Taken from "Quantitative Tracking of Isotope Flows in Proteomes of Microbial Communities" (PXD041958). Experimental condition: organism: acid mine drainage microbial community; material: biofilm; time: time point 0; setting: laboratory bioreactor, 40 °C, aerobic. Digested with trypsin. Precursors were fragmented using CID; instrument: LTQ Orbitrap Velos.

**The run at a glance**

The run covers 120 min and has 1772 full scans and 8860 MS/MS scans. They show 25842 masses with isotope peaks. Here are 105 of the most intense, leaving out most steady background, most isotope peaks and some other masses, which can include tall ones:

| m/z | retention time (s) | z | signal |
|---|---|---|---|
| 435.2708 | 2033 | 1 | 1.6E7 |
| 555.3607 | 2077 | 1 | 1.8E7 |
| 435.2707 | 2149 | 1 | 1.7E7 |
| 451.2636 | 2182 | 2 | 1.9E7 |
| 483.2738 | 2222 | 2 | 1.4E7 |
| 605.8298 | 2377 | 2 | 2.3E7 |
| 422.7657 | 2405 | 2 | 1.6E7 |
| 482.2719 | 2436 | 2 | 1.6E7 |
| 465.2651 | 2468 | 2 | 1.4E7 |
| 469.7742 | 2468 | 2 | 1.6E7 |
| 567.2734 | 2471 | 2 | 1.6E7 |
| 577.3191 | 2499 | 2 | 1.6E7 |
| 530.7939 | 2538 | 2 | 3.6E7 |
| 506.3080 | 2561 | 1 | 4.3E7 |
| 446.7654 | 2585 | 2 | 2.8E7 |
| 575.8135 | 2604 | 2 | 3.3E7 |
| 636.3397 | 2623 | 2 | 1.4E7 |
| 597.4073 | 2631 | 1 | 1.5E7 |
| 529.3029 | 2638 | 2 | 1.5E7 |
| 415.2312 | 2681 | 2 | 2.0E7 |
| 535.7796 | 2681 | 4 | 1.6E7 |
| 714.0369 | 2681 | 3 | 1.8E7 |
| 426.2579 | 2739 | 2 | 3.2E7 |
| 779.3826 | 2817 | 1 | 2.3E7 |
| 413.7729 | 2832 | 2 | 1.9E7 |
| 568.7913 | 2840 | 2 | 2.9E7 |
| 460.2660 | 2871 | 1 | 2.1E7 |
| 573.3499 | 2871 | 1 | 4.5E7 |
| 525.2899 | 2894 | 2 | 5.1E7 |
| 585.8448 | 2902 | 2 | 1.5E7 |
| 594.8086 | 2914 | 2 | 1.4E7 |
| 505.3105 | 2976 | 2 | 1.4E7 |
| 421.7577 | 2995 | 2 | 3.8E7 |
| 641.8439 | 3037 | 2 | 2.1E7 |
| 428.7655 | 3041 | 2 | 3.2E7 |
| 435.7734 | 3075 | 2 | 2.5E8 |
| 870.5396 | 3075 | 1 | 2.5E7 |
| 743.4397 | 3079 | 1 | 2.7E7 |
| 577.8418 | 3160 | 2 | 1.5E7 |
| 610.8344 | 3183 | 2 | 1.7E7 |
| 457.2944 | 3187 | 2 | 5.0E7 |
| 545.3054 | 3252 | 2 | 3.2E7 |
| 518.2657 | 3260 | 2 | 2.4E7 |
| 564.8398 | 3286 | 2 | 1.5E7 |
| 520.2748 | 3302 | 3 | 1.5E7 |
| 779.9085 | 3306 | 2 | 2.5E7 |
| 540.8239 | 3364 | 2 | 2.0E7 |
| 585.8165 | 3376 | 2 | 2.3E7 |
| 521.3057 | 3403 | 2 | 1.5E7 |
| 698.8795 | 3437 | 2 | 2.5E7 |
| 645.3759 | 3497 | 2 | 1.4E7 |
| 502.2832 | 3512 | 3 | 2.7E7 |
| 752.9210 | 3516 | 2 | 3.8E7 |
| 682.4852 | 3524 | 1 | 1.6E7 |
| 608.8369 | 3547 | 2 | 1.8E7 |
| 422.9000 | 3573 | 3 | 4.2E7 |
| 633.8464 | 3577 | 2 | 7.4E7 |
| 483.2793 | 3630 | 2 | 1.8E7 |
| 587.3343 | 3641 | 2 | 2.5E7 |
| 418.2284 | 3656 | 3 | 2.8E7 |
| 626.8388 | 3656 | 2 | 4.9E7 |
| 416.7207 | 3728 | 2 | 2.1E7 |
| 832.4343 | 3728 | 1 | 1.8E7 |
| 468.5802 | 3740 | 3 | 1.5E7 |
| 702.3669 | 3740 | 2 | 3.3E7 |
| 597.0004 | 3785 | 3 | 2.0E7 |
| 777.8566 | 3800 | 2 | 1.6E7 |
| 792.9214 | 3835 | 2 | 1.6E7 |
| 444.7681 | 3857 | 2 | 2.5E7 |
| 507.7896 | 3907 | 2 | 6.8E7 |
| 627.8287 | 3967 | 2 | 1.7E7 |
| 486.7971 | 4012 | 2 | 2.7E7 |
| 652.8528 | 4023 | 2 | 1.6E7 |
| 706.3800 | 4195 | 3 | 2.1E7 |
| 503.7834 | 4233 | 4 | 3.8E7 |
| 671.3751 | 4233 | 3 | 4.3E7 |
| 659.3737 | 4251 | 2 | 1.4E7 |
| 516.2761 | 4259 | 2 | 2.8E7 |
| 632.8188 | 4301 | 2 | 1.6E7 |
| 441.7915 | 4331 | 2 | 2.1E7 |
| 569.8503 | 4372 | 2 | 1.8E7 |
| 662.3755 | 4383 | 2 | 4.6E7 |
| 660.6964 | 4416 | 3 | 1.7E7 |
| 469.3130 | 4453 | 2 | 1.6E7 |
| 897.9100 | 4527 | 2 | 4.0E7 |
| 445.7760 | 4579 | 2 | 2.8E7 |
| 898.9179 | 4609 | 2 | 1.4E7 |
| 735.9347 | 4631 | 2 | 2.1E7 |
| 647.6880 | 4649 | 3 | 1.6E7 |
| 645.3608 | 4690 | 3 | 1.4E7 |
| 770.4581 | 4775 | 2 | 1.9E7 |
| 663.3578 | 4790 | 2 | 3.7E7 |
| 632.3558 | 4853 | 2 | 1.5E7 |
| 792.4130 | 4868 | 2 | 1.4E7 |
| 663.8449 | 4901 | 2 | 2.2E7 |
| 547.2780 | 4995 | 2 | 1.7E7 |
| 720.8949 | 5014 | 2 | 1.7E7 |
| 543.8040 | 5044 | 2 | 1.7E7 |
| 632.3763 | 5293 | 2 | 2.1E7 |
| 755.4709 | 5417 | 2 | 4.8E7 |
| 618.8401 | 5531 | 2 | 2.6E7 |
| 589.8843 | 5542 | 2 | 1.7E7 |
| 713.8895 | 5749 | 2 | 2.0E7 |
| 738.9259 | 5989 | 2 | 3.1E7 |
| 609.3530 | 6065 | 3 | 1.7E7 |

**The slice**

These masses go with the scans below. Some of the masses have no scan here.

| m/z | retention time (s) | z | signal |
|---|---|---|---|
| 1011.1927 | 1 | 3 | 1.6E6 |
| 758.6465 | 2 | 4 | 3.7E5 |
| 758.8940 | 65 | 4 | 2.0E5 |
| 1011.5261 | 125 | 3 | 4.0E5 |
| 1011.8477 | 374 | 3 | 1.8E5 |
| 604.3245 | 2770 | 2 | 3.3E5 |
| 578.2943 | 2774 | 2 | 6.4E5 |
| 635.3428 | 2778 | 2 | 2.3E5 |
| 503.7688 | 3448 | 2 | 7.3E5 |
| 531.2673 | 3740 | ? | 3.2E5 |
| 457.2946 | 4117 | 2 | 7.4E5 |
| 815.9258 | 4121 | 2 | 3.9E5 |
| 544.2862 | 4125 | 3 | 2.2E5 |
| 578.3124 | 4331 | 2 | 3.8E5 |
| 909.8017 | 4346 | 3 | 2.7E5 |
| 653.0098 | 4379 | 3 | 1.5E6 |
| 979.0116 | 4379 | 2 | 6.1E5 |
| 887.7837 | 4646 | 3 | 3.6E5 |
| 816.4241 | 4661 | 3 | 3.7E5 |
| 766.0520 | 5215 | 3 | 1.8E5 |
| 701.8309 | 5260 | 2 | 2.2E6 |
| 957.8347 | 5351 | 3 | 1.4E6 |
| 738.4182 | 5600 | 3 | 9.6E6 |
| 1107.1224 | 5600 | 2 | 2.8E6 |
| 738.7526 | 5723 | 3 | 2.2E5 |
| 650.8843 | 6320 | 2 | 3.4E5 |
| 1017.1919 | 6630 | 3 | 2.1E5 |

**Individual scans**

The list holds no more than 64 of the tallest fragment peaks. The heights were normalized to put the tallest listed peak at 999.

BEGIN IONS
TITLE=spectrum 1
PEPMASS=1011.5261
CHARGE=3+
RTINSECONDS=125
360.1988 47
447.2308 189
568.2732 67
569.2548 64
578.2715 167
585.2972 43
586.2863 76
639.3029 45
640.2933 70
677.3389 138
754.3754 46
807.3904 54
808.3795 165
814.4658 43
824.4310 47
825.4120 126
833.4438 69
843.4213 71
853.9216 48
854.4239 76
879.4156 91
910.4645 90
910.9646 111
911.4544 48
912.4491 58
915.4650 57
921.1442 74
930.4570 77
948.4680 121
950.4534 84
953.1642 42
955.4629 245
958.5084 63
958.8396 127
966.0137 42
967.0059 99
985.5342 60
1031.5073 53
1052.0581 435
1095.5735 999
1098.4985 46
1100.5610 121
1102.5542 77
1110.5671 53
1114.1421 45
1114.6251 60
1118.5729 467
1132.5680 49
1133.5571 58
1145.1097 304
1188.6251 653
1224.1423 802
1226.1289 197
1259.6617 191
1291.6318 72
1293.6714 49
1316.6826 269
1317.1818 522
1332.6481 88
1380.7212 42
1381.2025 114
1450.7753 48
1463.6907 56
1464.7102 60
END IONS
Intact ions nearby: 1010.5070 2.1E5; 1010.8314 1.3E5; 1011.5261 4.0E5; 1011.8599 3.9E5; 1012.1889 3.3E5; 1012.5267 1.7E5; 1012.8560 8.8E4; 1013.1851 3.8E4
Fragment ions:
- 568.2732: b6-H2O
- 569.2548: b6-NH3
- 586.2863: b6
- 640.2933: b7-NH3
- 814.4658: y7
- 825.4120: b9-H2O
- 843.4213: b9
- 853.9216: y15^2
- 854.4239: y15^2 isotope
- 910.4645: y16^2
- 910.9646: y16^2 isotope
- 912.4491: b10-H2O
- 921.1442: y26^3
- 930.4570: b10
- 958.8396: y27^3
- 967.0059: y17^2
- 1052.0581: y19^2
- 1095.5735: y20^2
- 1100.5610: b12
- 1145.1097: y21^2
- 1188.6251: y22^2
- 1224.1423: y23^2
- 1259.6617: y24^2
- 1316.6826: y25^2
- 1317.1818: y25^2 isotope
- 1381.2025: y26^2
Interpretation: SALQ[Deamidated]NAASVSGLLLTTEVMICDIPEKEAK
Probability correct: 70%
Also possible: SALQN[Deamidated]AASVSGLLLTTEVMICDIPEKEAK (confidence 15%)

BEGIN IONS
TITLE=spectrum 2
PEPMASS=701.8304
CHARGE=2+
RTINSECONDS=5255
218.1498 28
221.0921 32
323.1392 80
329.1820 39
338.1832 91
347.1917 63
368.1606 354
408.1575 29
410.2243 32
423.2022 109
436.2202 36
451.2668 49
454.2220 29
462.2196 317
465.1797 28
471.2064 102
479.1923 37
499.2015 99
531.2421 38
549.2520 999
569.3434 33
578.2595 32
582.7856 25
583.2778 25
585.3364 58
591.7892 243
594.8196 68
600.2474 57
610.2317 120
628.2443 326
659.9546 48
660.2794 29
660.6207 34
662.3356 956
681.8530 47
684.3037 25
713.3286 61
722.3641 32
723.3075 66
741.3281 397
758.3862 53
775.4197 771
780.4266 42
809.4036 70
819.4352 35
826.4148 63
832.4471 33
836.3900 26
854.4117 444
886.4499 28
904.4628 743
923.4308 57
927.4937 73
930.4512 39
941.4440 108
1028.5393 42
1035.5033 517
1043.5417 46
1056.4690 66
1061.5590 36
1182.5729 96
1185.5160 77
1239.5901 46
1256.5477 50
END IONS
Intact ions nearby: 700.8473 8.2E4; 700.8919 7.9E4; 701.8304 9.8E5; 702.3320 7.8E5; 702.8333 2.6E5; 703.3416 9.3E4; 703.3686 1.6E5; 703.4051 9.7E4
Fragment ions:
- 218.1498: y2
- 221.0921: b2
- 329.1820: y3-H2O
- 347.1917: y3
- 368.1606: b3
- 408.1575: FME internal
- 462.2196: y4
- 465.1797: GFME internal
- 471.2064: a4
- 499.2015: b4
- 531.2421: y5-H2O
- 549.2520: y5
- 582.7856: y10-H2O^2
- 583.2778: y10-NH3^2
- 591.7892: y10^2
- 600.2474: a5
- 610.2317: b5-H2O
- 628.2443: b5
- 662.3356: y6
- 713.3286: a6
- 741.3281: b6
- 758.3862: y7-NH3
- 775.4197: y7
- 826.4148: a7
- 854.4117: b7
- 886.4499: y8-H2O
- 904.4628: y8
- 923.4308: b8-H2O
- 941.4440: b8
- 1035.5033: y9
- 1056.4690: b9
- 1182.5729: y10
- 1185.5160: b10
- 1239.5901: y11
- 1256.5477: b11
Interpretation: YGFMEIISDEAK
Probability correct: 99%
Also possible: none close

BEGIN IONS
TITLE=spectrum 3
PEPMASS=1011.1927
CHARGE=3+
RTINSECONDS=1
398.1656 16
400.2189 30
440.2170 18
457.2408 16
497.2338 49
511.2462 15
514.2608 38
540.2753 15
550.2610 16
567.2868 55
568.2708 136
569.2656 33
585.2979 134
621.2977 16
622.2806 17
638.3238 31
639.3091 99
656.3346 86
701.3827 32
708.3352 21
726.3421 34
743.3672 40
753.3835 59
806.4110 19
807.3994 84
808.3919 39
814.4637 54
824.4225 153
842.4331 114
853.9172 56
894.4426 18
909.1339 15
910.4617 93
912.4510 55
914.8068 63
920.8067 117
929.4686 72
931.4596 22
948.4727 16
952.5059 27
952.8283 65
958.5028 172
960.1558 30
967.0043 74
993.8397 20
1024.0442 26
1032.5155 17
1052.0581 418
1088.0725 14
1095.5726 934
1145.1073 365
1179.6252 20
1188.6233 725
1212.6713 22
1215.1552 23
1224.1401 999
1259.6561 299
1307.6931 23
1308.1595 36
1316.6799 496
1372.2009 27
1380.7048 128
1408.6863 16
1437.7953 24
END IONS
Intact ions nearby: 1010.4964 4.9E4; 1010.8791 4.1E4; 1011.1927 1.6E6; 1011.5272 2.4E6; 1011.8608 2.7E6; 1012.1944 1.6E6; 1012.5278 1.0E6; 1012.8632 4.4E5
Fragment ions:
- 400.2189: b4
- 497.2338: b5-NH3
- 514.2608: b5
- 567.2868: b6-H2O
- 568.2708: b6-NH3
- 585.2979: b6
- 638.3238: b7-H2O
- 639.3091: b7-NH3
- 656.3346: b7
- 701.3827: y6
- 726.3421: b8-NH3
- 743.3672: b8
- 814.4637: y7
- 824.4225: b9-H2O
- 842.4331: b9
- 853.9172: y15^2
- 910.4617: y16^2
- 920.8067: y26^3
- 929.4686: b10
- 958.5028: y27^3
- 967.0043: y17^2
- 1052.0581: y19^2
- 1095.5726: y20^2
- 1145.1073: y21^2
- 1179.6252: y22-H2O^2
- 1188.6233: y22^2
- 1224.1401: y23^2
- 1259.6561: y24^2
- 1308.1595: y25-NH3^2
- 1316.6799: y25^2
- 1372.2009: y26-NH3^2
- 1380.7048: y26^2
Interpretation: SALQNAASVSGLLLTTEVMICDIPEKEAK
Probability correct: 99%
Also possible: none close

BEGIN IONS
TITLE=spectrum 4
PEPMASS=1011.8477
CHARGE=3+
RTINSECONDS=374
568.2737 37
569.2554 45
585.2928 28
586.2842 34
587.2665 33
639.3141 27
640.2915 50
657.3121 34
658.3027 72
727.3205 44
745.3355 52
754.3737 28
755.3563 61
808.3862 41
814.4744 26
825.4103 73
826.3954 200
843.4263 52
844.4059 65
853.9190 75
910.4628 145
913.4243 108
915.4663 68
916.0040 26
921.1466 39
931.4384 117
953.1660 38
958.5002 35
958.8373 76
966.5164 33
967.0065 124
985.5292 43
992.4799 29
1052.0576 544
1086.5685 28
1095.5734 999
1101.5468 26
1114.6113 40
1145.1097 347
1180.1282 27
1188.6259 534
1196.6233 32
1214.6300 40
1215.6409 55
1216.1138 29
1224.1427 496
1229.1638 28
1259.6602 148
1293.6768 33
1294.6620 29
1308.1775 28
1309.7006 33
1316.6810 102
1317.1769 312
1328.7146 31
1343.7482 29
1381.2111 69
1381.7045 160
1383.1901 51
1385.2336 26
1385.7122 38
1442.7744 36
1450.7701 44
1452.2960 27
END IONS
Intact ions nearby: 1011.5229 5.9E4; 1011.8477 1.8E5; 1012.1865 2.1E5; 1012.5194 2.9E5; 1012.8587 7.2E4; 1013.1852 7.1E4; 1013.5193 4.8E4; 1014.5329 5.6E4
Relative to scan 3, this peptide measures about 1.97 Da heavier. The peaks in common include scan 3's y16^2, y17^2, y19^2, y20^2, y21^2, y22^2, y23^2 and y24^2. Shifted by that mass: that scan's b6 to 587.2665, b7 to 658.3027, b8 to 745.3355, b9 to 844.4059, b10 to 931.4384.
Fragment ions:
- 569.2554: b6-H2O
- 587.2665: b6
- 640.2915: b7-H2O
- 658.3027: b7
- 727.3205: b8-H2O
- 745.3355: b8
- 814.4744: y7
- 826.3954: b9-H2O
- 844.4059: b9
- 853.9190: y15^2
- 910.4628: y16^2
- 913.4243: b10-H2O
- 931.4384: b10
- 958.5002: y17-NH3^2
- 967.0065: y17^2
- 1052.0576: y19^2
- 1086.5685: y20-H2O^2
- 1095.5734: y20^2
- 1101.5468: b12
- 1145.1097: y21^2
- 1188.6259: y22^2
- 1196.6233: b13-H2O
- 1214.6300: b13
- 1215.6409: y23-NH3^2
- 1224.1427: y23^2
- 1259.6602: y24^2
- 1308.1775: y25-H2O^2
- 1309.7006: b14-H2O
- 1317.1769: y25^2
- 1381.7045: y26^2
Interpretation: SALQ[Deamidated]N[Deamidated]AASVSGLLLTTEVMICDIPEKEAK
Probability correct: 85%
Also possible: other (confidence 15%)

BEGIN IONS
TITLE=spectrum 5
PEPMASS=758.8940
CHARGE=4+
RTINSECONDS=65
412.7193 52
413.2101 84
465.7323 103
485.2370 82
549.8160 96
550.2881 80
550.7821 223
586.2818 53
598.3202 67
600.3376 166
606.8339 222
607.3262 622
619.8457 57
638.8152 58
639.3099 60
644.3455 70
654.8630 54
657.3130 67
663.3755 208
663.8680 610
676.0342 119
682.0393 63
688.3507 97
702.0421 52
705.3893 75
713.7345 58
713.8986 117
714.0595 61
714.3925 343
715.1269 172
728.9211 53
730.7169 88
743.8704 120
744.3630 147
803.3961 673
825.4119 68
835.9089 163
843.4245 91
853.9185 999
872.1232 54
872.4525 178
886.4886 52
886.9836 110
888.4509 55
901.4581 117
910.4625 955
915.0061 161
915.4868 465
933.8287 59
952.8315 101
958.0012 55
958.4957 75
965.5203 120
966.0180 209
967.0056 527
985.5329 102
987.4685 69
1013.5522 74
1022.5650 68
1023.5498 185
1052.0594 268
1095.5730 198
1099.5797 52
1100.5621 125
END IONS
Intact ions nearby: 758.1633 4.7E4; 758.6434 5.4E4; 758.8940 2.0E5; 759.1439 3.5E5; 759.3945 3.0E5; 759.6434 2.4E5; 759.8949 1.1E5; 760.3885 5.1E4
Relative to scan 4, this peptide measures about 0.97 Da lighter. Recurring here: that scan's y15^2, y16^2, y17^2, y19^2 and y20^2. Moved by the same mass: that scan's b6 to 586.2818, b7 to 657.3130, b8 to 744.3630, b9 to 843.4245, b12 to 1100.5621.
Fragment ions:
- 586.2818: b6
- 638.8152: y11^2
- 639.3099: b7-H2O
- 657.3130: b7
- 688.3507: y12^2
- 730.7169: y20^3
- 743.8704: y13-H2O^2
- 744.3630: b8
- 803.3961: y14^2
- 825.4119: b9-H2O
- 843.4245: b9
- 853.9185: y15^2
- 901.4581: y16-H2O^2
- 910.4625: y16^2
- 958.0012: y17-H2O^2
- 958.4957: y17-NH3^2
- 967.0056: y17^2
- 987.4685: b11
- 1023.5498: y18^2
- 1052.0594: y19^2
- 1095.5730: y20^2
- 1100.5621: b12
Interpretation: SALQ[Deamidated]NAASVSGLLLTTEVMICDIPEKEAK
Probability correct: 50%
Also possible: SALQN[Deamidated]AASVSGLLLTTEVMICDIPEKEAK (confidence 35%); other (confidence 15%)

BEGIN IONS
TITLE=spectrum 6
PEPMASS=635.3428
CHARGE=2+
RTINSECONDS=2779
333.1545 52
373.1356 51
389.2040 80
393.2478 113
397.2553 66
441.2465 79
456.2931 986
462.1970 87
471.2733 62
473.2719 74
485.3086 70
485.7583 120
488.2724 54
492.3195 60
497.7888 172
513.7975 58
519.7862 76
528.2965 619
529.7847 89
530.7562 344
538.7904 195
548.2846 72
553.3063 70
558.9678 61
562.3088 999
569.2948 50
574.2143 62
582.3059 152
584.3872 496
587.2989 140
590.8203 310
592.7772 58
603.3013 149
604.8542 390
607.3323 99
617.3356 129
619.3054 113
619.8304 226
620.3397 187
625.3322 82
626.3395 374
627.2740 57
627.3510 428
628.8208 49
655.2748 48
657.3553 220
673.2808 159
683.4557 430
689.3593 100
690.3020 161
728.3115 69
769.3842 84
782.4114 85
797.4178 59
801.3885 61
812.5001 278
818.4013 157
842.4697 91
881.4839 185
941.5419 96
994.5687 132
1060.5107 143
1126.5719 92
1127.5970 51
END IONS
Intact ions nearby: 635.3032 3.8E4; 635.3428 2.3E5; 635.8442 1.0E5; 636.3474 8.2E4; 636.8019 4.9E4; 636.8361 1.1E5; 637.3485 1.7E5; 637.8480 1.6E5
Fragment ions:
- 389.2040: y4
- 441.2465: b9^2
- 473.2719: b5
- 488.2724: y5
- 497.7888: b10^2
- 553.3063: b11-H2O^2
- 562.3088: b11^2
- 582.3059: b12-NH3^2
- 590.8203: b12^2
- 625.3322: y6
- 626.3395: parent-H2O^2
- 627.3510: b7-H2O
- 782.4114: b8
- 797.4178: y8
- 881.4839: b9
- 994.5687: b10
Interpretation: SGTKVTAHVLEGA
Probability correct: 99%
Also possible: none close

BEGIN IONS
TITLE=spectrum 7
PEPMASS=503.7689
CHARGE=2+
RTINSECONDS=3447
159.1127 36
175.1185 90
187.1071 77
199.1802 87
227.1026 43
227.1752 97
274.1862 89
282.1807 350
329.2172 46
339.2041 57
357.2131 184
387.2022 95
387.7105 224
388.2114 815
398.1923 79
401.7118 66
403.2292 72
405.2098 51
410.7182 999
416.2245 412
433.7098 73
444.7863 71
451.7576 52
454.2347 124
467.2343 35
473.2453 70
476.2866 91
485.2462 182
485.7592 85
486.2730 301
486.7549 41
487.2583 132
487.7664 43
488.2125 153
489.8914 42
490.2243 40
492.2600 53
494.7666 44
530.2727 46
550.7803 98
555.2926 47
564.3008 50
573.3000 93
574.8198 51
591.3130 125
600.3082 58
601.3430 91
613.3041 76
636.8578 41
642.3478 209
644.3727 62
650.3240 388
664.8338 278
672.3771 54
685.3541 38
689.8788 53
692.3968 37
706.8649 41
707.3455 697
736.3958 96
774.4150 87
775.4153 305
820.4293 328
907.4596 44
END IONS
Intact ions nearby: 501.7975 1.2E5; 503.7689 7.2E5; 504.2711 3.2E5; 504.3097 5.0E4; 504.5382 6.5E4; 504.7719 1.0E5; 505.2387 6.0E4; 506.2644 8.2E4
Fragment ions:
- 159.1127: a2
- 175.1185: y1
- 187.1071: b2
- 282.1807: b3-H2O
- 329.2172: a4
- 339.2041: b4-H2O
- 357.2131: b4
- 401.7118: y8-H2O^2
- 405.2098: SLGF internal
- 410.7182: y8^2
- 416.2245: y4
- 454.2347: y9^2
- 485.2462: y5-H2O
- 486.2730: b5-H2O
- 494.7666: parent-H2O^2
- 573.3000: b6-H2O
- 591.3130: b6
- 650.3240: y6
- 707.3455: y7
- 820.4293: y8
- 907.4596: y9
Interpretation: VSLGFSPGSR
Probability correct: 99%
Also possible: none close

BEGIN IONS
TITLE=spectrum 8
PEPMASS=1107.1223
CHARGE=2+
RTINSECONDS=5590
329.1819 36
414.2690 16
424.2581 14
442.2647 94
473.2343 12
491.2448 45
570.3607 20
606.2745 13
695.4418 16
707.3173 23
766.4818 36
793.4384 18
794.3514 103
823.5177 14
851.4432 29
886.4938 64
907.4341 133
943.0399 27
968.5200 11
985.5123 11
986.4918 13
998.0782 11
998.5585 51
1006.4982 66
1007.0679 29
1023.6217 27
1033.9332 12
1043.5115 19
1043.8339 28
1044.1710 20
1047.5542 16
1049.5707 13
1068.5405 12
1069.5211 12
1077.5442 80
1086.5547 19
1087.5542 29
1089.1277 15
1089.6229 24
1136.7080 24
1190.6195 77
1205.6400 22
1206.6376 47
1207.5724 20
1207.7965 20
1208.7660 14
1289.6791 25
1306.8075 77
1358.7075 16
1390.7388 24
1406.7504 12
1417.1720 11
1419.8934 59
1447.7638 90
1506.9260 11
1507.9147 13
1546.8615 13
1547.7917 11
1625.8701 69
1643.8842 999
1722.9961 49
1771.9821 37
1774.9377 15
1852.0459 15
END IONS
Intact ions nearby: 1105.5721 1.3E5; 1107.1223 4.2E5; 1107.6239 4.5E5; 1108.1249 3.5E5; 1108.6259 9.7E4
Fragment ions:
- 329.1819: b3
- 414.2690: a4
- 424.2581: b4-H2O
- 442.2647: b4
- 473.2343: y5-H2O
- 491.2448: y5
- 570.3607: b5
- 606.2745: y6
- 707.3173: y7
- 766.4818: b7
- 794.3514: y8
- 886.4938: y18^2
- 907.4341: y9
- 943.0399: y19^2
- 998.5585: b20^2
- 1006.4982: y10
- 1007.0679: y20^2
- 1023.6217: b10
- 1077.5442: y11
- 1136.7080: b11
- 1190.6195: y12
- 1289.6791: y13
- 1306.8075: b13
- 1390.7388: y14
- 1419.8934: b14
- 1447.7638: y15
- 1506.9260: b15
- 1625.8701: y17-H2O
- 1643.8842: y17
- 1722.9961: b17
- 1771.9821: y18
- 1852.0459: b18
Interpretation: SIQLKPVGTVLAVLSTDEGSAK
Probability correct: 99%
Also possible: none close

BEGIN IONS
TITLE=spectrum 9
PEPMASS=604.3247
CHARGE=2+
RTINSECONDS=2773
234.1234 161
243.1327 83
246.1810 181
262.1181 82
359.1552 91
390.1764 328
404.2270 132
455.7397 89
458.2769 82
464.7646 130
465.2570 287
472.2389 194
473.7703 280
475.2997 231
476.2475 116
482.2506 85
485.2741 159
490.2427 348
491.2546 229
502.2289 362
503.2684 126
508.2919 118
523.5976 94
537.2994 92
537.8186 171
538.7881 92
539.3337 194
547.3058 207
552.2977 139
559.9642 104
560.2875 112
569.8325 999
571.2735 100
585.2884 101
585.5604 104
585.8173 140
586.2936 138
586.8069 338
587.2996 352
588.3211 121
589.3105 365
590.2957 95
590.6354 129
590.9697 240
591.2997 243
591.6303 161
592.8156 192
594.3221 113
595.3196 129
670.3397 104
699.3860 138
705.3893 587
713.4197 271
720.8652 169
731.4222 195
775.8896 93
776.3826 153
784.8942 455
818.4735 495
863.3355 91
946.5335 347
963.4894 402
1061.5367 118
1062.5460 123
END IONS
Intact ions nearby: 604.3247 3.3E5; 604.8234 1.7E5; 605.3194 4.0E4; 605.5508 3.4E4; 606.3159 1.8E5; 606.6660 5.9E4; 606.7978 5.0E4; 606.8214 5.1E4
Fragment ions:
- 234.1234: a2
- 262.1181: b2
- 390.1764: b3
- 458.2769: y4-NH3
- 464.7646: y8-H2O^2
- 465.2570: y8-NH3^2
- 472.2389: QLTE internal
- 473.7703: y8^2
- 475.2997: y4
- 538.7881: y9-NH3^2
- 547.3058: y9^2
- 586.2936: b5-H2O
- 595.3196: parent-H2O^2
- 705.3893: y6
- 818.4735: y7
- 946.5335: y8
- 1061.5367: b9
- 1062.5460: b9 isotope
Interpretation: NFQLTETARK
Probability correct: 95%
Also possible: none close

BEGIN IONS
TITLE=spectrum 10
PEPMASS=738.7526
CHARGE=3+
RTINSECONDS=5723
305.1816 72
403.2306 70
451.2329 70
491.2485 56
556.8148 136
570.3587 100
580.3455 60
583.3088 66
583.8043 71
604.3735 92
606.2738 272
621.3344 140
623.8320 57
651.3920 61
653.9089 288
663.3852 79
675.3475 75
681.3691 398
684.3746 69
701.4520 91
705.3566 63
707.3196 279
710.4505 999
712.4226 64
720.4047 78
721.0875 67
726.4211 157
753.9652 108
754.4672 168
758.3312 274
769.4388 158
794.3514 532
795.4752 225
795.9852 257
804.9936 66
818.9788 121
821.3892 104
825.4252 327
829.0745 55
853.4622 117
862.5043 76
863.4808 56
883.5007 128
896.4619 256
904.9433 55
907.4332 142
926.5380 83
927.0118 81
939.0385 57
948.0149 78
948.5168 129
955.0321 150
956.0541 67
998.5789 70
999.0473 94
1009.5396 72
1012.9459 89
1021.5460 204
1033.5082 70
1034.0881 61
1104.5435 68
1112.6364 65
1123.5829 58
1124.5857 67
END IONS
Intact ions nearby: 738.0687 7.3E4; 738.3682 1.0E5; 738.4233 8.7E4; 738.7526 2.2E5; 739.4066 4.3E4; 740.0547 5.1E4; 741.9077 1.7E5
Fragment ions:
- 305.1816: y3
- 491.2485: y5
- 570.3587: b5
- 604.3735: b12^2
- 606.2738: y6
- 653.9089: b13^2
- 701.4520: b14-H2O^2
- 707.3196: y7
- 710.4505: b14^2
- 753.9652: b15^2
- 754.4672: b15^2 isotope
- 794.3514: y8
- 795.4752: b16-H2O^2
- 795.9852: b16-NH3^2
- 907.4332: y9
- 955.0321: b19^2
Interpretation: SIQLKPVGTVLAVLSTDEGSAK as its M+1 isotope
Probability correct: 90%
Also possible: none close

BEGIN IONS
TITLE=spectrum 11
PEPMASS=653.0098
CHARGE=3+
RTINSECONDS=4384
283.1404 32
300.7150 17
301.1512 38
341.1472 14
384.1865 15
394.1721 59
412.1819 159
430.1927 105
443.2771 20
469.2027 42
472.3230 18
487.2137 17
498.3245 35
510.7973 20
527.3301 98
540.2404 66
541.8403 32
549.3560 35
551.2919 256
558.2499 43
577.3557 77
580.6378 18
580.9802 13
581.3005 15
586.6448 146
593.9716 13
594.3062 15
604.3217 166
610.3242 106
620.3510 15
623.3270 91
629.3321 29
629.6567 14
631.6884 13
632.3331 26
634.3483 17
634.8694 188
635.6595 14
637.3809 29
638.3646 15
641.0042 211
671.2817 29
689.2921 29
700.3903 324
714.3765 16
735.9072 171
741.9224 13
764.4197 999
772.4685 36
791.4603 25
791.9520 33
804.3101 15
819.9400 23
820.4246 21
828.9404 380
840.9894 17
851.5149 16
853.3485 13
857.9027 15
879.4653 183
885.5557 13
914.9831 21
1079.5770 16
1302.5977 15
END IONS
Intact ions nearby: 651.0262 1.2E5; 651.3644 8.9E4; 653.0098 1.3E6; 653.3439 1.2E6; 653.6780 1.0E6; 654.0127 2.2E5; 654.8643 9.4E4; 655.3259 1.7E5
Fragment ions:
- 283.1404: b4-H2O
- 301.1512: b4
- 412.1819: b5-H2O
- 430.1927: b5
- 469.2027: b6-H2O
- 487.2137: b6
- 498.3245: y9^2
- 527.3301: y5
- 540.2404: b7-H2O
- 541.8403: y10^2
- 558.2499: b7
- 577.3557: y11^2
- 586.6448: y17^3
- 610.3242: y18^3
- 629.3321: y19^3
- 634.8694: y12^2
- 671.2817: b8-H2O
- 689.2921: b8
- 700.3903: y13^2
- 735.9072: y14^2
- 764.4197: y15^2
- 819.9400: y16-H2O^2
- 820.4246: y16-NH3^2
- 828.9404: y16^2
- 879.4653: y17^2
- 914.9831: y18^2
- 1302.5977: b14
Interpretation: AGATEGAMDASNLLKPALAR
Probability correct: 99%
Also possible: none close

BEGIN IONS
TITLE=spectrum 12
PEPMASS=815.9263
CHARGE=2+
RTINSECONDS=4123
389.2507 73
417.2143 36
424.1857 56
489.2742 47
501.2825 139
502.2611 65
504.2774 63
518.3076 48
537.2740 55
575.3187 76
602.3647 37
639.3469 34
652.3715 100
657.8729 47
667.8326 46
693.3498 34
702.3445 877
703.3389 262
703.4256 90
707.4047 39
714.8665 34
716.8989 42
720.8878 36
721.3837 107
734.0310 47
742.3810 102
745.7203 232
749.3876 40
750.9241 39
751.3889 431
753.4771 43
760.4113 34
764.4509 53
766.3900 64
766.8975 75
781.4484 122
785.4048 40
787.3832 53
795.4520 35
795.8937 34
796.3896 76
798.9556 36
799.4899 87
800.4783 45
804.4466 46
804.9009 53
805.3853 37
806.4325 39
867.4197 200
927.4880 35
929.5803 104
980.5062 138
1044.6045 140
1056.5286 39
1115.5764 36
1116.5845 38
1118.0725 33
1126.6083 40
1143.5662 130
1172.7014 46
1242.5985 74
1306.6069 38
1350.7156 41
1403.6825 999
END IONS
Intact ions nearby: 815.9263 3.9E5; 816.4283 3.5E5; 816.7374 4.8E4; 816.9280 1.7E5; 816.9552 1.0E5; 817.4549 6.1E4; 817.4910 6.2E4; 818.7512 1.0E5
Fragment ions:
- 389.2507: y3
- 424.1857: PYY internal
- 504.2774: y4
- 537.2740: PYYL internal
- 575.3187: y5
- 693.3498: y11-H2O^2
- 702.3445: y11^2
- 766.3900: y12^2
- 766.8975: y12^2 isotope
- 867.4197: y7
- 927.4880: b7
- 980.5062: y8
- 1056.5286: b8
- 1143.5662: y9
- 1242.5985: b10
- 1403.6825: y11
Interpretation: VKPYYLYQ[Deamidated]ADLTR
Probability correct: 99%
Also possible: none close

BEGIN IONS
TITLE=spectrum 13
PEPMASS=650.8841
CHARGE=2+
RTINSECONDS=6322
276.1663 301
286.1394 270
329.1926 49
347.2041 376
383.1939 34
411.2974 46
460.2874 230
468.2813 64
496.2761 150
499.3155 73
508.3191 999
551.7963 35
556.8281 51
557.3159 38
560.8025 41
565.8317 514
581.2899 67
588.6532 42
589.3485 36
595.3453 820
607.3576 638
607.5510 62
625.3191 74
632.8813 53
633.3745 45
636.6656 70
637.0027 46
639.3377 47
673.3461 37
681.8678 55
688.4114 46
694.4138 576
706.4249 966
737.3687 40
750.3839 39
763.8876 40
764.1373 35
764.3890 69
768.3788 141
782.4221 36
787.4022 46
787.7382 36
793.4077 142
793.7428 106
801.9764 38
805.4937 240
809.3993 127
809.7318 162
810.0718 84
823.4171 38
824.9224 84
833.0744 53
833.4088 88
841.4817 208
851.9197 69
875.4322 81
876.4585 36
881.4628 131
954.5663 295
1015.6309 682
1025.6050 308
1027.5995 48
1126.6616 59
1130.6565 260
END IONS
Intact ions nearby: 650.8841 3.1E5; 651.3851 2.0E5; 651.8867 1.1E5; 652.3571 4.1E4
Fragment ions:
- 276.1663: y2
- 286.1394: b3
- 329.1926: y3-H2O
- 347.2041: y3
- 383.1939: b4
- 460.2874: y4
- 468.2813: a5
- 496.2761: b5
- 499.3155: y9-H2O^2
- 508.3191: y9^2
- 556.8281: y10-H2O^2
- 557.3159: y10-NH3^2
- 565.8317: y10^2
- 589.3485: y5-H2O
- 595.3453: b6
- 607.3576: y5
- 688.4114: y6-H2O
- 694.4138: b7
- 706.4249: y6
- 805.4937: y7
- 841.4817: b8
- 954.5663: b9
- 1015.6309: y9
- 1025.6050: b10
- 1126.6616: b11
- 1130.6565: y10
Interpretation: GLDPLVVFLATR
Probability correct: 99%
Also possible: none close

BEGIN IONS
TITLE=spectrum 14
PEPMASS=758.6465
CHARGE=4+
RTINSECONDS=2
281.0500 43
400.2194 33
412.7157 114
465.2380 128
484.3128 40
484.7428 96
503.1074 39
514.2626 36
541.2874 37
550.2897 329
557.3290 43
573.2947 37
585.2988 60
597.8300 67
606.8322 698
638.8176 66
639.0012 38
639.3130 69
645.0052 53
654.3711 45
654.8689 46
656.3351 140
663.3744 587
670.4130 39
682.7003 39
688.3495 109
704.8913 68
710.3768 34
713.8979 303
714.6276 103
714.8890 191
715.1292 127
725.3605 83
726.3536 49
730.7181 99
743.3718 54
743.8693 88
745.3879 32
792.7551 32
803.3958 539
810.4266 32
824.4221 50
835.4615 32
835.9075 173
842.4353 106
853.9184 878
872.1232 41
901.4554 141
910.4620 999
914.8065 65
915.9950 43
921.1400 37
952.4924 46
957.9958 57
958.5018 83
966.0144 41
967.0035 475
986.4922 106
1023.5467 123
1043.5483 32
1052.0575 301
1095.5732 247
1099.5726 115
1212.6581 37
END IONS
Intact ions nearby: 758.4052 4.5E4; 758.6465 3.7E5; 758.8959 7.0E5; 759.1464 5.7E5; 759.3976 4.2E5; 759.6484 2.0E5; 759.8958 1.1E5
Same neutral mass as scan 3, at another charge and at about the same time. Shared peaks include scan 3's b8, b9, y15^2, y16^2, y17^2, y19^2, y20^2 and y27^3.
Fragment ions:
- 400.2194: b4
- 514.2626: b5
- 573.2947: y10^2
- 585.2988: b6
- 638.8176: y11^2
- 639.3130: b7-NH3
- 645.0052: y17^3
- 656.3351: b7
- 682.7003: y18^3
- 688.3495: y12^2
- 725.3605: b8-H2O
- 730.7181: y20^3
- 743.3718: b8
- 743.8693: y13-H2O^2
- 792.7551: y22^3
- 803.3958: y14^2
- 824.4221: b9-H2O
- 842.4353: b9
- 853.9184: y15^2
- 901.4554: y16-H2O^2
- 910.4620: y16^2
- 957.9958: y17-H2O^2
- 958.5018: y27^3
- 967.0035: y17^2
- 986.4922: b11
- 1023.5467: y18^2
- 1043.5483: y19-NH3^2
- 1052.0575: y19^2
- 1095.5732: y20^2
- 1099.5726: b12
- 1212.6581: b13
Interpretation: SALQNAASVSGLLLTTEVMICDIPEKEAK
Probability correct: 99%
Also possible: none close

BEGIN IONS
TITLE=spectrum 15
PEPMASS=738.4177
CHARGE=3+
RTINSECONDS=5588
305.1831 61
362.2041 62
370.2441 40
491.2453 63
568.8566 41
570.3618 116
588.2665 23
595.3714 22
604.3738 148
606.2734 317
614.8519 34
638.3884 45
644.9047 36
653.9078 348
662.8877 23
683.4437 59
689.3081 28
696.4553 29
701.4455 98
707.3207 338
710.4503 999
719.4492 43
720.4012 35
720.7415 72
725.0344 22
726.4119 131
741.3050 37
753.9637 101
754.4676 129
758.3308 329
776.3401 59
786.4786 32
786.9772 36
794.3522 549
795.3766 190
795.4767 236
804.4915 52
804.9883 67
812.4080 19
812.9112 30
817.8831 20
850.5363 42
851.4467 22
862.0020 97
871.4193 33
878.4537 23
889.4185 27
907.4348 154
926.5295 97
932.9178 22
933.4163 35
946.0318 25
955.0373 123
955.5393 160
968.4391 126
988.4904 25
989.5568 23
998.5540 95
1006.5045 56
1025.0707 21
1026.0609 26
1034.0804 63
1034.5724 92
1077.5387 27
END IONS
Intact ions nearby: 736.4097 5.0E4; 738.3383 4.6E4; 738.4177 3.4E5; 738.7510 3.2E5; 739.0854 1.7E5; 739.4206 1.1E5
The same neutral mass as scan 8, in a different charge state and at about the same time. The peaks in common include that scan's b20^2, y5, y6, y7, y8, y9, y10 and y11.
Fragment ions:
- 305.1831: y3
- 362.2041: y4
- 370.2441: QLK internal
- 491.2453: y5
- 568.8566: b11^2
- 570.3618: b5
- 588.2665: y6-H2O
- 595.3714: b12-H2O^2
- 604.3738: b12^2
- 606.2734: y6
- 644.9047: b13-H2O^2
- 653.9078: b13^2
- 689.3081: y7-H2O
- 701.4455: b14-H2O^2
- 707.3207: y7
- 710.4503: b14^2
- 753.9637: b15^2
- 754.4676: b15^2 isotope
- 776.3401: y8-H2O
- 794.3522: y8
- 795.4767: b16-H2O^2
- 804.4915: b16^2
- 804.9883: b16^2 isotope
- 862.0020: b17^2
- 889.4185: y9-H2O
- 907.4348: y9
- 926.5295: b18^2
- 946.0318: b19-H2O^2
- 955.0373: b19^2
- 955.5393: b19^2 isotope
- 988.4904: y10-H2O
- 989.5568: b20-H2O^2
- 998.5540: b20^2
- 1006.5045: y10
- 1025.0707: b21-H2O^2
- 1034.0804: b21^2
- 1077.5387: y11
Interpretation: SIQLKPVGTVLAVLSTDEGSAK
Probability correct: 99%
Also possible: none close

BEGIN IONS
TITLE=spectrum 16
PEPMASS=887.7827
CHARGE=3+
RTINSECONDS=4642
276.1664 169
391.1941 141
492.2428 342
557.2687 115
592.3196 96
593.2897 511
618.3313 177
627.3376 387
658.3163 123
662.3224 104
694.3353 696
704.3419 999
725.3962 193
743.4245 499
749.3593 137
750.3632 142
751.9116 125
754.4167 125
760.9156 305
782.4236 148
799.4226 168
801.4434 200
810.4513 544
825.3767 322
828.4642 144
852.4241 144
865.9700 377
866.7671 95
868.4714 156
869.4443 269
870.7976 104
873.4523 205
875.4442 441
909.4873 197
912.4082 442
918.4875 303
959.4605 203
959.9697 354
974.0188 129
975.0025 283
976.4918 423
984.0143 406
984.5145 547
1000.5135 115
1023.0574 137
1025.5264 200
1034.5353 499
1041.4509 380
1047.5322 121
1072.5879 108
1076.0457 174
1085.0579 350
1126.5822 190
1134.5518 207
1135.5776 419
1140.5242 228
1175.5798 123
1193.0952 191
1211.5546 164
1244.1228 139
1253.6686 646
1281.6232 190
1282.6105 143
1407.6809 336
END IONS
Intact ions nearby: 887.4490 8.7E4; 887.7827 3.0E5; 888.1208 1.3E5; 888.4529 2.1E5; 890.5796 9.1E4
Fragment ions:
- 276.1664: y2
- 391.1941: y3
- 492.2428: y4
- 593.2897: y5
- 618.3313: b13-H2O^2
- 627.3376: b13^2
- 694.3353: y6
- 704.3419: y13^2
- 725.3962: b15^2
- 743.4245: b7
- 751.9116: b16-H2O^2
- 760.9156: b16^2
- 801.4434: b17-H2O^2
- 810.4513: b17^2
- 825.3767: y7
- 865.9700: b18-H2O^2
- 909.4873: b19-H2O^2
- 912.4082: y8
- 918.4875: b19^2
- 959.4605: y19^2
- 959.9697: y19^2 isotope
- 975.0025: b20-H2O^2
- 984.0143: b20^2
- 984.5145: b20^2 isotope
- 1025.5264: b21-H2O^2
- 1034.5353: b21^2
- 1041.4509: y9
- 1076.0457: b22-H2O^2
- 1085.0579: b22^2
- 1126.5822: b23-H2O^2
- 1135.5776: b23^2
- 1140.5242: y10
- 1193.0952: b24^2
- 1211.5546: y11
- 1244.1228: y25-NH3^2
- 1253.6686: b13
- 1407.6809: y13
Interpretation: RIMVGSVPIGDGAPVAVQ[Deamidated]SMTTTDTR as its M+1 isotope
Probability correct: 90%
Also possible: none close

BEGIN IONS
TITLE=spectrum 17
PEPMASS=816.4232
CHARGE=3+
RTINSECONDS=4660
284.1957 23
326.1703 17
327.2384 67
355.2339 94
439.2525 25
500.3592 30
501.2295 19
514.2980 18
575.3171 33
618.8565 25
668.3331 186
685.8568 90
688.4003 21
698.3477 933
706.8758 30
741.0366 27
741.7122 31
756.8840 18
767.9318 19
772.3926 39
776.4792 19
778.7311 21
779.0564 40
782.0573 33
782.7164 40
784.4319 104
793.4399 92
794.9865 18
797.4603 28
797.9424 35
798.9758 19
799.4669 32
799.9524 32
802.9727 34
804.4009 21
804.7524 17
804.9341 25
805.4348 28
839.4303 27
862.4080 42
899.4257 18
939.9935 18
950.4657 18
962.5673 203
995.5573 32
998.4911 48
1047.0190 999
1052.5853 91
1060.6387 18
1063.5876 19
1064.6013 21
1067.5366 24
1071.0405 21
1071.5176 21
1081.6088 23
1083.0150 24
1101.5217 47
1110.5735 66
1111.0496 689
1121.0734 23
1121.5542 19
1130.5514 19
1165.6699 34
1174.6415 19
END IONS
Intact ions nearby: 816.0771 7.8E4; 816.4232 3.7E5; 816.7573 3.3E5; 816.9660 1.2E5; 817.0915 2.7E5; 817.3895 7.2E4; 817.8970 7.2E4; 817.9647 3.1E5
Fragment ions:
- 284.1957: b3
- 327.2384: a4
- 355.2339: b4
- 741.0366: y21^3
- 778.7311: y22^3
- 998.4911: y18^2
- 1047.0190: y19^2
- 1111.0496: y21^2
Interpretation: LIGAPPGYVGYEEGGQ[Deamidated]LTEAIRR
Probability correct: 30%
Also possible: other (confidence 70%)

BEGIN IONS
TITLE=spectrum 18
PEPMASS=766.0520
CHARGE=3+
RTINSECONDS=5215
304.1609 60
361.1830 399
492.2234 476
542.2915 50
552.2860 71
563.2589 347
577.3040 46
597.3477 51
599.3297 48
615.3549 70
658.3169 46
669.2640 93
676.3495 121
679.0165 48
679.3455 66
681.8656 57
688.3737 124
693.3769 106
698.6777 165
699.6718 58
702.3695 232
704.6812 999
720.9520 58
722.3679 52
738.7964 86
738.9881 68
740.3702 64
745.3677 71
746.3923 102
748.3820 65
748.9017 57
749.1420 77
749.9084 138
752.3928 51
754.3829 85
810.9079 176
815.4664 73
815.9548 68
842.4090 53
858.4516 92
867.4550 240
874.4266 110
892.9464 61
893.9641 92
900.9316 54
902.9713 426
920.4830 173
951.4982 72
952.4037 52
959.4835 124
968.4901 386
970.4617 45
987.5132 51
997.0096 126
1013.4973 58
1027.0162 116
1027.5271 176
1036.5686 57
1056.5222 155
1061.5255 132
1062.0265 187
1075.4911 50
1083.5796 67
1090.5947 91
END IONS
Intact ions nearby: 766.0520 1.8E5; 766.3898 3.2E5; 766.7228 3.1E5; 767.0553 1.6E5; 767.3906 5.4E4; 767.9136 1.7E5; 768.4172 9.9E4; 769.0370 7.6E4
Fragment ions:
- 304.1609: y2
- 361.1830: y3
- 492.2234: y4
- 563.2589: y5
- 676.3495: y6
- 681.8656: b12^2
- 704.6812: y18^3
- 746.3923: b13^2
- 810.9079: b14^2
- 858.4516: b15-H2O^2
- 867.4550: b15^2
- 893.9641: b16-H2O^2
- 902.9713: b16^2
- 959.4835: b17-H2O^2
- 968.4901: b17^2
- 997.0096: b18^2
- 1056.5222: y18^2
- 1061.5255: b19^2
- 1062.0265: b19^2 isotope
Interpretation: ALPFTKPLTYTEEEIAMGER
Probability correct: 85%
Also possible: other (confidence 15%)

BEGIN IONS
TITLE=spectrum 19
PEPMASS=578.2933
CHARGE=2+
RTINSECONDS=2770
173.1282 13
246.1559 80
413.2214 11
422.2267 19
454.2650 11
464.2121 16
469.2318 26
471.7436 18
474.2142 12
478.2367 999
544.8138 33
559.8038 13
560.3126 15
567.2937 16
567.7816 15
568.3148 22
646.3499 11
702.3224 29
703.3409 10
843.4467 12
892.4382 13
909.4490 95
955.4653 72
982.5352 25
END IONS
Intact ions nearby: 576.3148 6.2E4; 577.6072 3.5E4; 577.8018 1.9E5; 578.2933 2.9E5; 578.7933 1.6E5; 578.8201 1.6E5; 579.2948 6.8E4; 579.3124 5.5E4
Fragment ions:
- 173.1282: a2
- 454.2650: b5
- 469.2318: y9-H2O^2
- 474.2142: y4
- 478.2367: y9^2
- 702.3224: y6
- 955.4653: y9
Interpretation: SLPGVEVSHCK
Probability correct: 90%
Also possible: none close

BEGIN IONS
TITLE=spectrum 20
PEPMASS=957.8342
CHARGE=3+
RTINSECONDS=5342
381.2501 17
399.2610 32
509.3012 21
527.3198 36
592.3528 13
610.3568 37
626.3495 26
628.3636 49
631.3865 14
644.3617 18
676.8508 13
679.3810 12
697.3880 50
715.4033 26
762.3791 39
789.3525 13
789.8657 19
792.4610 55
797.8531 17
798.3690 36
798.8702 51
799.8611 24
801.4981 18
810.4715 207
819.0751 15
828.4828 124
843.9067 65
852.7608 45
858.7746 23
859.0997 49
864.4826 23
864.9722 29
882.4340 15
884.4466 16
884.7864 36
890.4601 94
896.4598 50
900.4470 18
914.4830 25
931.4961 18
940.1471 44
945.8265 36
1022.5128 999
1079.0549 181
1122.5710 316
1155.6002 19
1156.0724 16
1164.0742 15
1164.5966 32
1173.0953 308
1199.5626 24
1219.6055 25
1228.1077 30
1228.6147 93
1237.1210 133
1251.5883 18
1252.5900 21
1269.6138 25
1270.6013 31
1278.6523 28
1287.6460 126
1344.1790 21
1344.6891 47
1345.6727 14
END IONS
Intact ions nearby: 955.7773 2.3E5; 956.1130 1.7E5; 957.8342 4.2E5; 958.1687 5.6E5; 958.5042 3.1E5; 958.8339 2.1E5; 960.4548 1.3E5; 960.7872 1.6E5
Fragment ions:
- 381.2501: b4-H2O
- 399.2610: b4
- 509.3012: b5-H2O
- 527.3198: b5
- 610.3568: b6-H2O
- 628.3636: b6
- 631.3865: y6
- 676.8508: y13^2
- 697.3880: b7-H2O
- 715.4033: b7
- 762.3791: y15^2
- 801.4981: y8
- 810.4715: b8-H2O
- 828.4828: b8
- 843.9067: y16^2
- 896.4598: y25^3
- 900.4470: y17^2
- 1022.5128: y19^2
- 1079.0549: y20^2
- 1122.5710: y21^2
- 1164.0742: y22-H2O^2
- 1164.5966: y22-NH3^2
- 1173.0953: y22^2
- 1228.1077: y23-H2O^2
- 1228.6147: y23-NH3^2
- 1237.1210: y23^2
- 1278.6523: y24-H2O^2
- 1287.6460: y24^2
- 1344.1790: y25^2
- 1344.6891: y25^2 isotope
Interpretation: LALTQTSIPFIYGNYGDTN[Deamidated]AVASGLKR
Probability correct: 75%
Also possible: LALTQTSIPFIYGN[Deamidated]YGDTNAVASGLKR (confidence 15%)

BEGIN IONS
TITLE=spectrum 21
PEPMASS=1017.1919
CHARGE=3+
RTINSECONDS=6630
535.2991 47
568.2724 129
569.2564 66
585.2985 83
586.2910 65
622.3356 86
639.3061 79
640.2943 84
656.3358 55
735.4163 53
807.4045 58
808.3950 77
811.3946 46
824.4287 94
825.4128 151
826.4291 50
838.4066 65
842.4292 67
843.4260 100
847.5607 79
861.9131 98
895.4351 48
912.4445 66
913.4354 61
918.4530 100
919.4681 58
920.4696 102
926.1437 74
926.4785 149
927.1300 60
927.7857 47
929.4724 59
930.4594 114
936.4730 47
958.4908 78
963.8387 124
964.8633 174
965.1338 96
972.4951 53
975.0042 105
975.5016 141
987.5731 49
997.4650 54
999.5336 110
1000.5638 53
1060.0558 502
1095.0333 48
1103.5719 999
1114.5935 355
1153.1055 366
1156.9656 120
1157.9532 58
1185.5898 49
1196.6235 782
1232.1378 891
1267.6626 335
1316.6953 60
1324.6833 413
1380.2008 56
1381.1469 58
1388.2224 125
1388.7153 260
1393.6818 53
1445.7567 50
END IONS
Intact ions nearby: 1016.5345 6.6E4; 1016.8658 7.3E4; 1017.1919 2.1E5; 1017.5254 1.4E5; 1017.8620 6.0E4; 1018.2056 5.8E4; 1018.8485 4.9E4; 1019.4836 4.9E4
Fragment ions:
- 568.2724: b6-NH3
- 585.2985: b6
- 639.3061: b7-NH3
- 656.3358: b7
- 811.3946: y14^2
- 824.4287: b9-H2O
- 825.4128: b9-NH3
- 842.4292: b9
- 843.4260: b9 isotope
- 861.9131: y15^2
- 912.4445: b10-NH3
- 918.4530: y16^2
- 926.1437: y26^3
- 926.4785: y26^3 isotope
- 929.4724: b10
- 963.8387: y27^3
- 975.0042: y17^2
- 975.5016: y17^2 isotope
- 1060.0558: y19^2
- 1103.5719: y20^2
- 1153.1055: y21^2
- 1196.6235: y22^2
- 1232.1378: y23^2
- 1267.6626: y24^2
- 1324.6833: y25^2
- 1380.2008: y26-NH3^2
- 1388.7153: y26^2
Interpretation: SALQNAASVSGLLLTTEVM[Oxidation]ICDIPEKEAK as its M+2 isotope
Probability correct: 90%
Also possible: none close

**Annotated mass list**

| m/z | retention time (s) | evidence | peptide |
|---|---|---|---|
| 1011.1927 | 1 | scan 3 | SALQNAASVSGLLLTTEVMICDIPEKEAK |
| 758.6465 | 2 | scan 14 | SALQNAASVSGLLLTTEVMICDIPEKEAK |
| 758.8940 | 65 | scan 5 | SALQ[Deamidated]NAASVSGLLLTTEVMICDIPEKEAK (site uncertain) |
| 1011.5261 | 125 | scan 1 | SALQ[Deamidated]NAASVSGLLLTTEVMICDIPEKEAK (site uncertain) |
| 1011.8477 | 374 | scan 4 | SALQ[Deamidated]N[Deamidated]AASVSGLLLTTEVMICDIPEKEAK |
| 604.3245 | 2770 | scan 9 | NFQLTETARK |
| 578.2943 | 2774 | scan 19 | SLPGVEVSHCK |
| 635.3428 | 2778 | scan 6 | SGTKVTAHVLEGA |
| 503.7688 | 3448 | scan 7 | VSLGFSPGSR |
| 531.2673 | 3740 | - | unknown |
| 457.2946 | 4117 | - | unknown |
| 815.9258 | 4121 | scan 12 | VKPYYLYQ[Deamidated]ADLTR |
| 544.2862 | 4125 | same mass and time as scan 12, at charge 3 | VKPYYLYQ[Deamidated]ADLTR |
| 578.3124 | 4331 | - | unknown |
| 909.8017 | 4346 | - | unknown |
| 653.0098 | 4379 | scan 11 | AGATEGAMDASNLLKPALAR |
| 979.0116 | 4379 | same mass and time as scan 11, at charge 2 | AGATEGAMDASNLLKPALAR |
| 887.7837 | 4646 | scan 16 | RIMVGSVPIGDGAPVAVQ[Deamidated]SMTTTDTR as its M+1 isotope |
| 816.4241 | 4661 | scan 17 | LIGAPPGYVGYEEGGQ[Deamidated]LTEAIRR (only a guess) |
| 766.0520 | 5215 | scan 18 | ALPFTKPLTYTEEEIAMGER |
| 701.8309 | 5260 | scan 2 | YGFMEIISDEAK |
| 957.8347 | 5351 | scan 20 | LALTQTSIPFIYGNYGDTN[Deamidated]AVASGLKR (site uncertain) |
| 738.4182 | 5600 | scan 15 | SIQLKPVGTVLAVLSTDEGSAK |
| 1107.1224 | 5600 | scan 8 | SIQLKPVGTVLAVLSTDEGSAK |
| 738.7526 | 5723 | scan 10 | SIQLKPVGTVLAVLSTDEGSAK as its M+1 isotope |
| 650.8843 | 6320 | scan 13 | GLDPLVVFLATR |
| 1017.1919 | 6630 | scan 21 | SALQNAASVSGLLLTTEVM[Oxidation]ICDIPEKEAK as its M+2 isotope |